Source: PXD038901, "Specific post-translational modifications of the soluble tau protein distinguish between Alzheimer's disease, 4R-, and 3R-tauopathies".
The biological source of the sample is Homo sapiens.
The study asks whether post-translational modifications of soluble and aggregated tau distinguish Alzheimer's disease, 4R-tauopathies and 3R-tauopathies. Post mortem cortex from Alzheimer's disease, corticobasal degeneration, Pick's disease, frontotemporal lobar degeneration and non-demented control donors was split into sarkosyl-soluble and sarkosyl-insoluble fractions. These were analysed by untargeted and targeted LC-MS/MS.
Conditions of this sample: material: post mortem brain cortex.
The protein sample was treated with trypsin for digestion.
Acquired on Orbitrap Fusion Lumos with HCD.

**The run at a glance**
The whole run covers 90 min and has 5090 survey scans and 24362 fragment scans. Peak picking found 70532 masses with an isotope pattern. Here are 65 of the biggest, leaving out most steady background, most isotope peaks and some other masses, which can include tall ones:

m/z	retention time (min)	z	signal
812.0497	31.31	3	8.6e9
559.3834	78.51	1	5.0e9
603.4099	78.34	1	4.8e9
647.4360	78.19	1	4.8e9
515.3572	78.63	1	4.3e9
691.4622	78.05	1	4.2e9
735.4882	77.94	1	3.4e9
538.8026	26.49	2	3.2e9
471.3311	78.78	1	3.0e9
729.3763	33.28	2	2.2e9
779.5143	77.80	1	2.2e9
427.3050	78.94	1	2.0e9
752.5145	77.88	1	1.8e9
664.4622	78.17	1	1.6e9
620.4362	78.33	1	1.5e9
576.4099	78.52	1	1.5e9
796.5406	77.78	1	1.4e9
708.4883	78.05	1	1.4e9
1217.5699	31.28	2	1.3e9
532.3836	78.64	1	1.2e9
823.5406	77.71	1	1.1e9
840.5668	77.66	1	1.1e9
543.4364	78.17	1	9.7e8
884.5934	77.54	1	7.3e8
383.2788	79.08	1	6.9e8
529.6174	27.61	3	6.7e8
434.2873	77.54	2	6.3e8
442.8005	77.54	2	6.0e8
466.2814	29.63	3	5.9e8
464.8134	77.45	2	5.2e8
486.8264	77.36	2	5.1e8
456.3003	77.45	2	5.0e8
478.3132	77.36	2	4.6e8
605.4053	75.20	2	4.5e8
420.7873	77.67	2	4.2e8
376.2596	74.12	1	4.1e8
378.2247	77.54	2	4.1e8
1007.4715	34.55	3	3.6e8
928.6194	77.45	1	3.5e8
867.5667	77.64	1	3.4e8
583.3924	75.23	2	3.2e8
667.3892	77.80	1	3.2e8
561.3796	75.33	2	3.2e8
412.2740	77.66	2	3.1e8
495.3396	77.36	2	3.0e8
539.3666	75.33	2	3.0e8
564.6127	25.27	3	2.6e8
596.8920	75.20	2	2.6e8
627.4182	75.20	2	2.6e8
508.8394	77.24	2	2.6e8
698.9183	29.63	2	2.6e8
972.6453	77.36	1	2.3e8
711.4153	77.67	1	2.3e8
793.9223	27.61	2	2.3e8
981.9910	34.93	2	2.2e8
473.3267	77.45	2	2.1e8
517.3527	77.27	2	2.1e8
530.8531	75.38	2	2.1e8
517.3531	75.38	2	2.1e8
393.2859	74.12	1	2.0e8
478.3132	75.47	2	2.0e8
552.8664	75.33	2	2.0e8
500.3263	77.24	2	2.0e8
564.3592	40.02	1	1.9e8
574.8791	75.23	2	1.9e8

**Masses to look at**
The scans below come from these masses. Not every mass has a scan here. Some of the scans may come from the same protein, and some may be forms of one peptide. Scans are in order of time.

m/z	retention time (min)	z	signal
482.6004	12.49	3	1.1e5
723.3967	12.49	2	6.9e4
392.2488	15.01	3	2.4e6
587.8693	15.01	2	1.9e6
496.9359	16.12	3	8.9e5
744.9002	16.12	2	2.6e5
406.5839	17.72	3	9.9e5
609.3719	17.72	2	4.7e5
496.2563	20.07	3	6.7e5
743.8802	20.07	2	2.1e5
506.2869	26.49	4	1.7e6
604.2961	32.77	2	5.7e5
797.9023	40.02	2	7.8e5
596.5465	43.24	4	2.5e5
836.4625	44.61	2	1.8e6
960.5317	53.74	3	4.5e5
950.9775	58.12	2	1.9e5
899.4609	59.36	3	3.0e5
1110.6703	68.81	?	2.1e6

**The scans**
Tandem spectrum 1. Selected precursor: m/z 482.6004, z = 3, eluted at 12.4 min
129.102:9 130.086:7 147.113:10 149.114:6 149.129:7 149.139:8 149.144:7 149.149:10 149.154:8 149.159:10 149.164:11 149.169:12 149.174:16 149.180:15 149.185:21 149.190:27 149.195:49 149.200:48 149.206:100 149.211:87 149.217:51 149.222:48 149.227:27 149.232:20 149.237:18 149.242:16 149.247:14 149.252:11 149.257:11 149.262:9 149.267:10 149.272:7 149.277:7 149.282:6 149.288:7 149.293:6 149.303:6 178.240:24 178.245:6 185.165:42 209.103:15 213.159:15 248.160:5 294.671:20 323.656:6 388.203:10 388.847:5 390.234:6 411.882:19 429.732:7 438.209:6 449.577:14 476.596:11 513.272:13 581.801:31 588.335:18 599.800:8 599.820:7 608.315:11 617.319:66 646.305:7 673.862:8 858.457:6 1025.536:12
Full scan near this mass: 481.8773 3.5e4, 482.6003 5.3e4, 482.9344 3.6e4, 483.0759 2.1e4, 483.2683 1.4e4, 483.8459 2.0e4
Fragment annotation: 147.113 -> y1, 248.160 -> y2, 390.234 -> y4, 588.335 -> y6, 294.671 -> y6^2, 1025.536 -> y10, 513.272 -> y10^2, 581.801 -> y11^2, 388.203 -> y11^3, 617.319 -> y12^2, 411.882 -> y12^3, 673.862 -> y13^2, 449.577 -> y13^3, 213.159 -> b2, 858.457 -> b8, 429.732 -> b8^2, 599.820 -> b12^2, 129.102 -> y1-18, 130.086 -> y1-17, 608.315 -> y12-18^2, 185.165 -> a2, 476.596 -> precursor-18^3, 438.209 -> HGKD internal
Interpretation: VIAHGKDHPTAATK
Posterior probability: 0.99
Alternatives: none
Protein: Pyruvate carboxylase, mitochondrial (PC, P11498)

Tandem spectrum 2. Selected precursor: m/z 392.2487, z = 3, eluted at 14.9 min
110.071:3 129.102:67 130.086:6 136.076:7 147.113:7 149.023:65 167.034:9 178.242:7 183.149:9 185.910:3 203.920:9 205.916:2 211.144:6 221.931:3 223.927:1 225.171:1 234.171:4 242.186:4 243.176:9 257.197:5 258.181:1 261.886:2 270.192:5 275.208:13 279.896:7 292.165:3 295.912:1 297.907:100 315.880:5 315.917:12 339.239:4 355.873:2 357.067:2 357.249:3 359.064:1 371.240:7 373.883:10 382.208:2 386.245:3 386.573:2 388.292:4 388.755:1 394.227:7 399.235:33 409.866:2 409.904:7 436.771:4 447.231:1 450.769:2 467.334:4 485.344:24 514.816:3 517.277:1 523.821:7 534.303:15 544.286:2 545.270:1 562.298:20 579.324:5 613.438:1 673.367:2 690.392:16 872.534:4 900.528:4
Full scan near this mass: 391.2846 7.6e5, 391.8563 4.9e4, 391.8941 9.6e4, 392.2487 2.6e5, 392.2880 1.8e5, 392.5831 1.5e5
Fragment annotation: 147.113 -> y1, 275.208 -> y2, 388.292 -> y3, 485.344 -> y4, 243.176 -> y4^2, 613.438 -> y5, 388.755 -> y6^2, 270.192 -> b2, 399.235 -> b3, 562.298 -> b4, 690.392 -> b5, 394.227 -> b6^2, 900.528 -> b7, 450.769 -> b7^2, 514.816 -> b8^2, 129.102 -> y1-18, 130.086 -> y1-17, 257.197 -> y2-18, 258.181 -> y2-17, 467.334 -> y4-18, 382.208 -> b3-17, 544.286 -> b4-18, 545.270 -> b4-17, 673.367 -> b5-17, 371.240 -> a3, 534.303 -> a4, 872.534 -> a7, 386.245 -> precursor-18^3, 386.573 -> precursor-17^3, 339.239 -> KPI internal, 136.076 -> Imm-Y
Interpretation: RLEYKPIKK
Posterior probability: 0.99
Alternatives: none
Protein: Pyruvate carboxylase, mitochondrial (PC, P11498)

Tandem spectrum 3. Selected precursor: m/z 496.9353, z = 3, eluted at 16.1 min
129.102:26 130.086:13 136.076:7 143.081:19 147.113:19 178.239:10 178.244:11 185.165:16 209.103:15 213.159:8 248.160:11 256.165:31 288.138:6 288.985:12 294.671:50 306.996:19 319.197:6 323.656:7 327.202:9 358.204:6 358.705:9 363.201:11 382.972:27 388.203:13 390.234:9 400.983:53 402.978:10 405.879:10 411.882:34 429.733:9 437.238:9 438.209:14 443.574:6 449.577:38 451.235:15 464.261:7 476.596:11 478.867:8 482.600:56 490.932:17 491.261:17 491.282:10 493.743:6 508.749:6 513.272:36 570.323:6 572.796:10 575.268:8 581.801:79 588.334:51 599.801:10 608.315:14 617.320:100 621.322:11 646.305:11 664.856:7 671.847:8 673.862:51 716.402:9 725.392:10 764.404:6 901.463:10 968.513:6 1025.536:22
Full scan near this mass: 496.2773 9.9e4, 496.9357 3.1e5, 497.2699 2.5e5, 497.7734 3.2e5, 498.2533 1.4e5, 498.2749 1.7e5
Compared with scan 1, the neutral mass is about 43.00 Da heavier. The peaks in common include scan 1's y10, y10^2, y11^2, y11^3, y12^2, y12^3, y13^2 and y13^3. Moved by the same mass, divided by the ion's charge: that scan's b2 to 256.165, b8 to 901.463, b8^2 to 451.235, b12^2 to 621.322.
Fragment annotation: 147.113 -> y1, 248.160 -> y2, 319.197 -> y3, 390.234 -> y4, 491.282 -> y5, 588.334 -> y6, 294.671 -> y6^2, 725.392 -> y7, 363.201 -> y7^2, 968.513 -> y9, 1025.536 -> y10, 513.272 -> y10^2, 581.801 -> y11^2, 388.203 -> y11^3, 617.320 -> y12^2, 411.882 -> y12^3, 673.862 -> y13^2, 449.577 -> y13^3, 143.081 -> b1, 256.165 -> b2, 327.202 -> b3, 464.261 -> b4, 764.404 -> b7, 901.463 -> b8, 451.235 -> b8^2, 621.322 -> b12^2, 671.847 -> b13^2, 129.102 -> y1-18, 130.086 -> y1-17, 570.323 -> y6-18, 572.796 -> y11-18^2, 608.315 -> y12-18^2, 664.856 -> y13-18^2, 490.932 -> precursor-18^3, 491.261 -> precursor-17^3, 209.103 -> AH internal, 438.209 -> HGKD internal
Interpretation: [Carbamyl]-VIAHGKDHPTAATK
Posterior probability: 0.85
Alternatives: none
Protein: Pyruvate carboxylase, mitochondrial (PC, P11498)

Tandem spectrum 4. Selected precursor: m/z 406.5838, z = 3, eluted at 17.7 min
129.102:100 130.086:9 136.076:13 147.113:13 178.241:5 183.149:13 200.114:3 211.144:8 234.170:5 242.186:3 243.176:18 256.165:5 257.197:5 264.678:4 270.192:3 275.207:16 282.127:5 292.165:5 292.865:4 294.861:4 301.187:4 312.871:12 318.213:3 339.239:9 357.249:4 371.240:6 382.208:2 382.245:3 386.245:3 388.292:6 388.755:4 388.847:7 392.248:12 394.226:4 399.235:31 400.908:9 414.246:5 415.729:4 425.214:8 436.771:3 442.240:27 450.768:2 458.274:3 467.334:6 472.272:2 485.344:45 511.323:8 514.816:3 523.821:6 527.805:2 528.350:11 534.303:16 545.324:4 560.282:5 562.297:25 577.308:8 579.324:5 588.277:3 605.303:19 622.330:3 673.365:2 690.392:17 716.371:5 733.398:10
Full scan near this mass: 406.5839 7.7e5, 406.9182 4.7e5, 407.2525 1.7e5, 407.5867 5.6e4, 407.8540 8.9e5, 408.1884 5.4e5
Relative to scan 2, this peptide measures about 43.01 Da heavier. Recurring here: that scan's y1, y2, y3, y4, y4^2 and y6^2. Shifted by that mass, divided by the ion's charge: scan 2's b3 to 442.240, b4 to 605.303, b5 to 733.398, b6^2 to 415.729, b7^2 to 472.272.
Fragment annotation: 147.113 -> y1, 275.207 -> y2, 388.292 -> y3, 485.344 -> y4, 243.176 -> y4^2, 388.755 -> y6^2, 200.114 -> b1, 442.240 -> b3, 605.303 -> b4, 733.398 -> b5, 415.729 -> b6^2, 472.272 -> b7^2, 129.102 -> y1-18, 130.086 -> y1-17, 257.197 -> y2-18, 467.334 -> y4-18, 425.214 -> b3-17, 588.277 -> b4-17, 716.371 -> b5-17, 527.805 -> b8-17^2, 414.246 -> a3, 577.308 -> a4, 400.908 -> precursor-17^3, 339.239 -> KPI internal, 136.076 -> Imm-Y
Interpretation: [Carbamyl]-RLEYKPIKK
Posterior probability: 0.85
Alternatives: none
Protein: Pyruvate carboxylase, mitochondrial (PC, P11498)

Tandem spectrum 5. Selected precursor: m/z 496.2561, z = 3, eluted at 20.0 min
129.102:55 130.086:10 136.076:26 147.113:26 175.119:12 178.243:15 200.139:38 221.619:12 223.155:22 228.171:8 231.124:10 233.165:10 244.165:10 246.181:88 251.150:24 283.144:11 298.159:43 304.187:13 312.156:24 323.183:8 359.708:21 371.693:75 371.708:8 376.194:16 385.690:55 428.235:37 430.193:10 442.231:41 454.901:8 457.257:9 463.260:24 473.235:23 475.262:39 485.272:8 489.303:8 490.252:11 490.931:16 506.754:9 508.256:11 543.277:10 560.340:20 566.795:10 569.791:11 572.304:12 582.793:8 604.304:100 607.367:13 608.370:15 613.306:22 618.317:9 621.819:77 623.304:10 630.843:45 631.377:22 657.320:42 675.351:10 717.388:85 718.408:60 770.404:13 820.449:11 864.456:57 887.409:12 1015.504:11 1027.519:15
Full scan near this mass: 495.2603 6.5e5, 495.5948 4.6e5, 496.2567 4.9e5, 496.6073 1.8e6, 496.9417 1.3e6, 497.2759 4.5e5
Fragment annotation: 175.119 -> y1, 376.194 -> y3, 475.262 -> y4, 604.304 -> y5, 717.388 -> y6, 864.456 -> y7, 1027.519 -> y8, 582.793 -> y9^2, 675.351 -> y11^2, 323.183 -> b3, 623.304 -> b5, 312.156 -> b5^2, 385.690 -> b6^2, 442.231 -> b7^2, 506.754 -> b8^2, 613.306 -> b10^2, 457.257 -> y4-18, 221.619 -> b4-18^2, 490.252 -> precursor-18^3, 430.193 -> EVNS internal, 136.076 -> Imm-Y
Interpretation: HGKHYFIEVNSR
Posterior probability: 0.99
Alternatives: none
Protein: Pyruvate carboxylase, mitochondrial (PC, P11498)
Likely co-fragmented peptide: NLKEDGISAAKDVK (3+), giving 147.113 -> y1, 246.181 -> y2, 485.272 -> b4, 489.303 -> y4, 560.340 -> y5, 631.377 -> y6, 657.320 -> b6, 718.408 -> y7, 770.404 -> b7

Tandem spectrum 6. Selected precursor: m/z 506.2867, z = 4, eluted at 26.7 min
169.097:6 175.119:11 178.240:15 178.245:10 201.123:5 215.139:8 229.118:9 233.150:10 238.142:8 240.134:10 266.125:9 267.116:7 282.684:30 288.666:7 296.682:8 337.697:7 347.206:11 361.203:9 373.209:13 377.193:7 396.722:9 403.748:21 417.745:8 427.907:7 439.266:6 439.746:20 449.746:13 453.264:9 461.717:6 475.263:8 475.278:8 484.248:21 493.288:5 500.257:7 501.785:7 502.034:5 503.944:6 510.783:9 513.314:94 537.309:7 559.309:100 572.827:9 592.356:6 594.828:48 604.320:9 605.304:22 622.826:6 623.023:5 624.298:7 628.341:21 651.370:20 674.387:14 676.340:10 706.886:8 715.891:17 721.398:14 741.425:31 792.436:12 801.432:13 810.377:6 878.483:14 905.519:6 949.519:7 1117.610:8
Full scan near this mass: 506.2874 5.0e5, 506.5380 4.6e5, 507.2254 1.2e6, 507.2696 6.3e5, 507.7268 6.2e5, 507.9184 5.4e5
Fragment annotation: 175.119 -> y1, 513.314 -> y4, 628.341 -> y5, 741.425 -> y6, 878.483 -> y7, 439.746 -> y7^2, 949.519 -> y8, 475.263 -> y8^2, 510.783 -> y9^2, 1117.610 -> y10, 559.309 -> y10^2, 373.209 -> y10^3, 594.828 -> y11^2, 651.370 -> y12^2, 715.891 -> y13^2, 266.125 -> b2, 493.288 -> b4, 592.356 -> b5, 296.682 -> b5^2, 721.398 -> b6, 361.203 -> b6^2, 417.745 -> b7^2, 905.519 -> b8, 453.264 -> b8^2, 501.785 -> b9^2, 537.309 -> b10^2, 572.827 -> b11^2, 427.907 -> b12^3, 503.944 -> b14^3, 706.886 -> y13-18^2, 377.193 -> b3-17, 475.278 -> b4-18, 238.142 -> b4-18^2, 502.034 -> precursor-17^4, 169.097 -> AP internal, 201.123 -> VE-28 internal, 229.118 -> VE internal, 240.134 -> APA internal, 605.304 -> PAAHLD internal
Interpretation: HQKVVEIAPAAHLDPQLR
Posterior probability: 0.99
Alternatives: none
Protein: Pyruvate carboxylase, mitochondrial (PC, P11498)

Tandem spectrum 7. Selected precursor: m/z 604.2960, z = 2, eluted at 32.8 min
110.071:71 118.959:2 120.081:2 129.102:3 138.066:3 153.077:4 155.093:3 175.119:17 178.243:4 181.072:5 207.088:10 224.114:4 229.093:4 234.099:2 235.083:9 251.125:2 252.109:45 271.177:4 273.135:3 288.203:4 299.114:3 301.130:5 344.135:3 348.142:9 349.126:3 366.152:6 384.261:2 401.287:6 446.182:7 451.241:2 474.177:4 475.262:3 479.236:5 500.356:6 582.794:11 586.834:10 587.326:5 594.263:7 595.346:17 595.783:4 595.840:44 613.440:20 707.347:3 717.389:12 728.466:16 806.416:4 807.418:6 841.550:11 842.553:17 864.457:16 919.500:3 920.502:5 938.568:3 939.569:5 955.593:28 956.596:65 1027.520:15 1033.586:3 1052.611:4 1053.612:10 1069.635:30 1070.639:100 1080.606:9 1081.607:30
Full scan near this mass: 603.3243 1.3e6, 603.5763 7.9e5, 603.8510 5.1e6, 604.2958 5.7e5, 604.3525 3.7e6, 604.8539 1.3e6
Relative to scan 5, this peptide measures about 279.17 Da lighter. The peaks in common include scan 5's y1, y4, y6, y7 and y8. Shifted by that mass: scan 5's b5 to 344.135 (b2 here).
Fragment annotation: 175.119 -> y1, 475.262 -> y4, 717.389 -> y6, 864.457 -> y7, 1027.520 -> y8, 181.072 -> b1, 344.135 -> b2, 153.077 -> a1, 595.783 -> precursor-17^2, 110.071 -> Imm-H, 120.081 -> Imm-F
Interpretation: [Carbamyl]-HYFIEVNSR
Posterior probability: 0.65
Alternatives: none
Protein: Pyruvate carboxylase, mitochondrial (PC, P11498), if the peptide is right

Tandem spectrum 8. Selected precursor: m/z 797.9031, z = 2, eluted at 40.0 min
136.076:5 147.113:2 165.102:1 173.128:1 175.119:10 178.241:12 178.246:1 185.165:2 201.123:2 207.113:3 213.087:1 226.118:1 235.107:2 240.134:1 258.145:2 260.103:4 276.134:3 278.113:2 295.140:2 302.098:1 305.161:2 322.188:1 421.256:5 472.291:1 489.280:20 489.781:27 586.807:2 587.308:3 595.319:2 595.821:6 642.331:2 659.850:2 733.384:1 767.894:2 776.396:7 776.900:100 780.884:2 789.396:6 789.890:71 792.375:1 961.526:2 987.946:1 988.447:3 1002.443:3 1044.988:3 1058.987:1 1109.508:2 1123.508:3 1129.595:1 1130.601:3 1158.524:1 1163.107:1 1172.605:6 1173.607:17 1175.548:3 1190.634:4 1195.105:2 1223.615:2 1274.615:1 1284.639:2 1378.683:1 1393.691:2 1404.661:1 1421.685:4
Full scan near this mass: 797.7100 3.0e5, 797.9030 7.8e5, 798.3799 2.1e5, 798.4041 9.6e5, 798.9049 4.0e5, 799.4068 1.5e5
Fragment annotation: 175.119 -> y1, 322.188 -> y2, 421.256 -> y3, 489.280 -> y8^2, 595.319 -> y10^2, 278.113 -> b2, 305.161 -> y2-17, 1172.605 -> y10-17, 586.807 -> y10-17^2, 260.103 -> b2-18, 789.396 -> precursor-17^2
Interpretation: [Carbamyl]-SFQPDTGRIEVFR
Posterior probability: 0.90
Alternatives: none
Protein: Pyruvate carboxylase, mitochondrial (PC, P11498)

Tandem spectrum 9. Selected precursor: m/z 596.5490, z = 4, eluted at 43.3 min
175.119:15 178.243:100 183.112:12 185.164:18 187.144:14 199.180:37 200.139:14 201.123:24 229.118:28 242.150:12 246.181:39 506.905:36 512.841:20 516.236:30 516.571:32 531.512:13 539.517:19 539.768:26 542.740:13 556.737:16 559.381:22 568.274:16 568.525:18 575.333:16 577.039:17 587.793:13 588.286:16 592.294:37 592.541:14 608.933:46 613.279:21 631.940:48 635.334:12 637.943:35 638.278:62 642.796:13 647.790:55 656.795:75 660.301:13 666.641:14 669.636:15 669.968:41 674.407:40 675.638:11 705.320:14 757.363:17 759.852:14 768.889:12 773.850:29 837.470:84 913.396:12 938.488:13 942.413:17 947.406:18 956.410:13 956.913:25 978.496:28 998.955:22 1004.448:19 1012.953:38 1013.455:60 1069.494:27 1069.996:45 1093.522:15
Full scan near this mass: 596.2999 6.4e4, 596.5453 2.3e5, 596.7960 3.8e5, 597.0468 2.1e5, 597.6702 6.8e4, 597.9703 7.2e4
Fragment annotation: none made
Interpretation: no confident match

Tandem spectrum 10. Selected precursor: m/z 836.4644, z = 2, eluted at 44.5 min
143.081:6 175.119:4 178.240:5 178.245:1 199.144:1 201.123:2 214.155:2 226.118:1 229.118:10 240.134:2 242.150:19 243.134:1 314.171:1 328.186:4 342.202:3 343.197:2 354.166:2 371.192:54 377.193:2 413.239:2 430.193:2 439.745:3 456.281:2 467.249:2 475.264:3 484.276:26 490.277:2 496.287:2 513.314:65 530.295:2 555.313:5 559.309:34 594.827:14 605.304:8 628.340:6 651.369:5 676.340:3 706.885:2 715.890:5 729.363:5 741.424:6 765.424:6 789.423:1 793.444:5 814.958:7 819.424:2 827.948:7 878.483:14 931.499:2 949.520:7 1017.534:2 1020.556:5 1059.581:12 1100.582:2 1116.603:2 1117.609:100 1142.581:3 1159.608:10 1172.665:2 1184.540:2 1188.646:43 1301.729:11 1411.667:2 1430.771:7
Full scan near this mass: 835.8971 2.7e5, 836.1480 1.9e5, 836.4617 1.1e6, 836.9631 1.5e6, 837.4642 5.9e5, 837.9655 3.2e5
Compared with scan 6, this peptide measures about 350.20 Da lighter. Shared peaks include scan 6's y7^2, y8, y8^2, y10, y10^2, y11^2, y12^2 and y13^2. Shifted by that mass: that scan's b4 to 143.081 (b1 here), b5 to 242.150 (b2 here), b6 to 371.192 (b3 here), b8 to 555.313 (b5 here).
Fragment annotation: 175.119 -> y1, 513.314 -> y4, 628.340 -> y5, 741.424 -> y6, 878.483 -> y7, 439.745 -> y7^2, 949.520 -> y8, 475.264 -> y8^2, 1020.556 -> y9, 1117.609 -> y10, 559.309 -> y10^2, 1188.646 -> y11, 594.827 -> y11^2, 1301.729 -> y12, 651.369 -> y12^2, 1430.771 -> y13, 715.890 -> y13^2, 765.424 -> y14^2, 143.081 -> b1, 242.150 -> b2, 371.192 -> b3, 484.276 -> b4, 555.313 -> b5, 931.499 -> b9, 1159.608 -> b11, 496.287 -> y4-17, 1100.582 -> y10-17, 706.885 -> y13-18^2, 214.155 -> a2, 343.197 -> a3, 456.281 -> a4, 827.948 -> precursor-17^2, 201.123 -> VE-28 internal, 226.118 -> PQ internal, 229.118 -> VE internal, 240.134 -> APA internal, 243.134 -> EI internal, 314.171 -> EIA internal, 342.202 -> VEI internal, 377.193 -> PAAH internal, 413.239 -> VEIA internal, 490.277 -> PAAHL internal, 605.304 -> PAAHLD internal
Interpretation: [Carbamyl]-VVEIAPAAHLDPQLR
Posterior probability: 0.80
Alternatives: none
Protein: Pyruvate carboxylase, mitochondrial (PC, P11498), if the peptide is right

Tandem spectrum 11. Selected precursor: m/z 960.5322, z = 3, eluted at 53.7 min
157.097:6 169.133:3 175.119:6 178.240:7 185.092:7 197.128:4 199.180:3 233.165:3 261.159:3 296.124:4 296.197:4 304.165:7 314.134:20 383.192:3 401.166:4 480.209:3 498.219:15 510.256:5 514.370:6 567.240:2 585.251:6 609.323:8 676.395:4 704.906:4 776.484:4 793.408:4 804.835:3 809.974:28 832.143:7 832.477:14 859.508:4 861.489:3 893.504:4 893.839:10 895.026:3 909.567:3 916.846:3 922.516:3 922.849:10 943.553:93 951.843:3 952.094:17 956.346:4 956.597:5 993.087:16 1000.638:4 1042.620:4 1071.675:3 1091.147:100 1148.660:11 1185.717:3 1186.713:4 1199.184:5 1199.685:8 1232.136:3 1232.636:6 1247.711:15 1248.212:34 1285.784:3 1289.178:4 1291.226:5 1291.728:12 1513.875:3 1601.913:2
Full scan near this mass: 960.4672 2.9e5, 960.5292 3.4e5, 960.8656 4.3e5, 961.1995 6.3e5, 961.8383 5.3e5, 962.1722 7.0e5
Fragment annotation: 175.119 -> y1, 514.370 -> y4, 676.395 -> y12^2, 704.906 -> y13^2, 809.974 -> y15^2, 859.508 -> y16^2, 895.026 -> y17^2, 943.553 -> y18^2, 993.087 -> y19^2, 1042.620 -> y20^2, 1091.147 -> y21^2, 1148.660 -> y22^2, 1199.184 -> y23^2, 1247.711 -> y24^2, 1291.226 -> y25^2, 893.504 -> y26^3, 922.516 -> y27^3, 1601.913 -> y15-17, 157.097 -> SP-28 internal, 169.133 -> PV-28 internal, 185.092 -> SP internal, 197.128 -> PV internal, 296.124 -> PTD-18 internal, 296.197 -> PVV internal, 314.134 -> PTD internal, 383.192 -> PSPT internal, 401.166 -> SPTD internal, 498.219 -> PSPTD internal, 510.256 -> PTDPV internal, 609.323 -> PTDPVV internal, 893.839 -> y26^3 13C, 1199.685 -> y23^2 13C, 1248.212 -> y24^2 13C, 1291.728 -> y25^2 13C
Interpretation: [Carbamyl]-ASPSPTDPVVPAVPIGPPPAGFRDILLR
Posterior probability: 0.75
Alternatives: none
Protein: Pyruvate carboxylase, mitochondrial (PC, P11498), if the peptide is right

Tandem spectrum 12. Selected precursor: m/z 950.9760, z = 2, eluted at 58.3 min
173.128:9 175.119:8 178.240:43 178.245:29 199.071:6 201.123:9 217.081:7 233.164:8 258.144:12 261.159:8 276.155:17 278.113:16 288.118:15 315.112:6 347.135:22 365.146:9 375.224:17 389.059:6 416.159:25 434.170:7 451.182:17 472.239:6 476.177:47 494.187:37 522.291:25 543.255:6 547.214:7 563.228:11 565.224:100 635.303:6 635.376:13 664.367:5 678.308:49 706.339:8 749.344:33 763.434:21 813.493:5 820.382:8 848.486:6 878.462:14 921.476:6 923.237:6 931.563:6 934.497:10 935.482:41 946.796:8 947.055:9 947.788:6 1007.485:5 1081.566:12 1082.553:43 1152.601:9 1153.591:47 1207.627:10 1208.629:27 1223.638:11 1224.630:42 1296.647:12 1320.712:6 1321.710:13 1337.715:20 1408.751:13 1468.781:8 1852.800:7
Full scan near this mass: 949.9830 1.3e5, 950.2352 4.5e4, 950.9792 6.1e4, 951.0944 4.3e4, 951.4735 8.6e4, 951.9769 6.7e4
Fragment annotation: 276.155 -> y2, 375.224 -> y3, 522.291 -> y4, 635.376 -> y5, 763.434 -> y7, 934.497 -> y9, 1081.566 -> y10, 1152.601 -> y11, 1223.638 -> y12, 278.113 -> b2, 365.146 -> b3, 494.187 -> b4, 565.224 -> b5, 678.308 -> b6, 749.344 -> b7, 820.382 -> b8, 258.144 -> y2-18, 347.135 -> b3-18, 476.177 -> b4-18, 547.214 -> b5-18, 199.071 -> SE-18 internal, 217.081 -> SE internal, 233.164 -> LF-28 internal, 261.159 -> LF internal, 288.118 -> SEA internal, 451.182 -> YSEA internal
Interpretation: [Carbamyl]-AYSEALAAFGNGALFVEK
Posterior probability: 0.90
Alternatives: none
Protein: Pyruvate carboxylase, mitochondrial (PC, P11498)

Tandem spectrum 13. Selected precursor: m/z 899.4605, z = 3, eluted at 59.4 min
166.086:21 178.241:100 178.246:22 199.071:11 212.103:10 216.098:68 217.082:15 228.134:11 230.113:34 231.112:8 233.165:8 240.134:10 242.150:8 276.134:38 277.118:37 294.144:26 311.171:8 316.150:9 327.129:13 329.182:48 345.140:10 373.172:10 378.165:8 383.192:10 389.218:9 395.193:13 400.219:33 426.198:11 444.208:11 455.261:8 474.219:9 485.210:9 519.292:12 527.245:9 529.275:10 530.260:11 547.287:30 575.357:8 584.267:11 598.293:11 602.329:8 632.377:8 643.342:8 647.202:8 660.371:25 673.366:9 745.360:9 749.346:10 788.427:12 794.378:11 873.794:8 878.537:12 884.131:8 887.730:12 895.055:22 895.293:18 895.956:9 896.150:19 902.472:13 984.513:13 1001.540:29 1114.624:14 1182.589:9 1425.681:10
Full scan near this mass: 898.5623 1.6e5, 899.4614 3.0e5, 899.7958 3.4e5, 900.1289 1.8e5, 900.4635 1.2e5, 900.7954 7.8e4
Fragment annotation: 166.086 -> y1, 294.144 -> y2, 395.193 -> y3, 216.098 -> b2, 329.182 -> b3, 400.219 -> b4, 547.287 -> b5, 660.371 -> b6, 788.427 -> b7, 902.472 -> b8, 1001.540 -> b9, 1114.624 -> b10, 276.134 -> y2-18, 277.118 -> y2-17, 378.165 -> y3-17, 749.346 -> y7-18, 199.071 -> b2-17, 311.171 -> b3-18, 383.192 -> b4-17, 529.275 -> b5-18, 530.260 -> b5-17, 643.342 -> b6-17, 984.513 -> b9-17, 519.292 -> a5, 632.377 -> a6, 212.103 -> TQ-18 internal, 217.082 -> DT internal, 228.134 -> NI internal, 230.113 -> TQ internal, 242.150 -> LQ internal, 316.150 -> TVD internal, 327.129 -> DTQ-18 internal, 345.140 -> DTQ internal, 373.172 -> GTVD internal, 389.218 -> FLQ internal, 444.208 -> VDTQ internal, 455.261 -> LQNV internal, 485.210 -> NNQQ internal
Interpretation: TNIAFLQNVLNNQQFLAGTVDTQF
Posterior probability: 0.98
Alternatives: none
Protein: Pyruvate carboxylase, mitochondrial (PC, P11498)

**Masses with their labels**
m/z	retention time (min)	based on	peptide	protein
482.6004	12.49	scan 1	VIAHGKDHPTAATK	PC
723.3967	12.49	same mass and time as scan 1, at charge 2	VIAHGKDHPTAATK	PC
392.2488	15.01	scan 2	RLEYKPIKK	PC
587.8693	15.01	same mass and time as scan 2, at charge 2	RLEYKPIKK	PC
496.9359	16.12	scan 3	[Carbamyl]-VIAHGKDHPTAATK	PC
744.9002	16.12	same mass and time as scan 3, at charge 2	[Carbamyl]-VIAHGKDHPTAATK	PC
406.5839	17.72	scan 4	[Carbamyl]-RLEYKPIKK	PC
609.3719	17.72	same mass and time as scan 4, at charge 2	[Carbamyl]-RLEYKPIKK	PC
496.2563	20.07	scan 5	HGKHYFIEVNSR	PC
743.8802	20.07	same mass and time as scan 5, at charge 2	HGKHYFIEVNSR	PC
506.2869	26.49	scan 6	HQKVVEIAPAAHLDPQLR	PC
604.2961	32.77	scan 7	[Carbamyl]-HYFIEVNSR (uncertain)	PC, if the peptide is right
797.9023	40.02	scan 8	[Carbamyl]-SFQPDTGRIEVFR	PC
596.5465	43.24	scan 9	no label	-
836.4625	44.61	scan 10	[Carbamyl]-VVEIAPAAHLDPQLR (uncertain)	PC, if the peptide is right
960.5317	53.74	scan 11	[Carbamyl]-ASPSPTDPVVPAVPIGPPPAGFRDILLR (uncertain)	PC, if the peptide is right
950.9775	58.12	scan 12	[Carbamyl]-AYSEALAAFGNGALFVEK	PC
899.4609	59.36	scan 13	TNIAFLQNVLNNQQFLAGTVDTQF	PC
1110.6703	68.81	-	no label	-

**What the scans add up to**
- Scans 1, 2, 3, 4, 5, 6, 8, 12 and 13: 7 peptides of Pyruvate carboxylase, mitochondrial (PC, P11498). These scans cover residues 31-39, 220-237, 271-288, 317-328, 386-398, 429-442 and 457-480 of its 1178 residues. Scans 7, 10 and 11 may belong here too.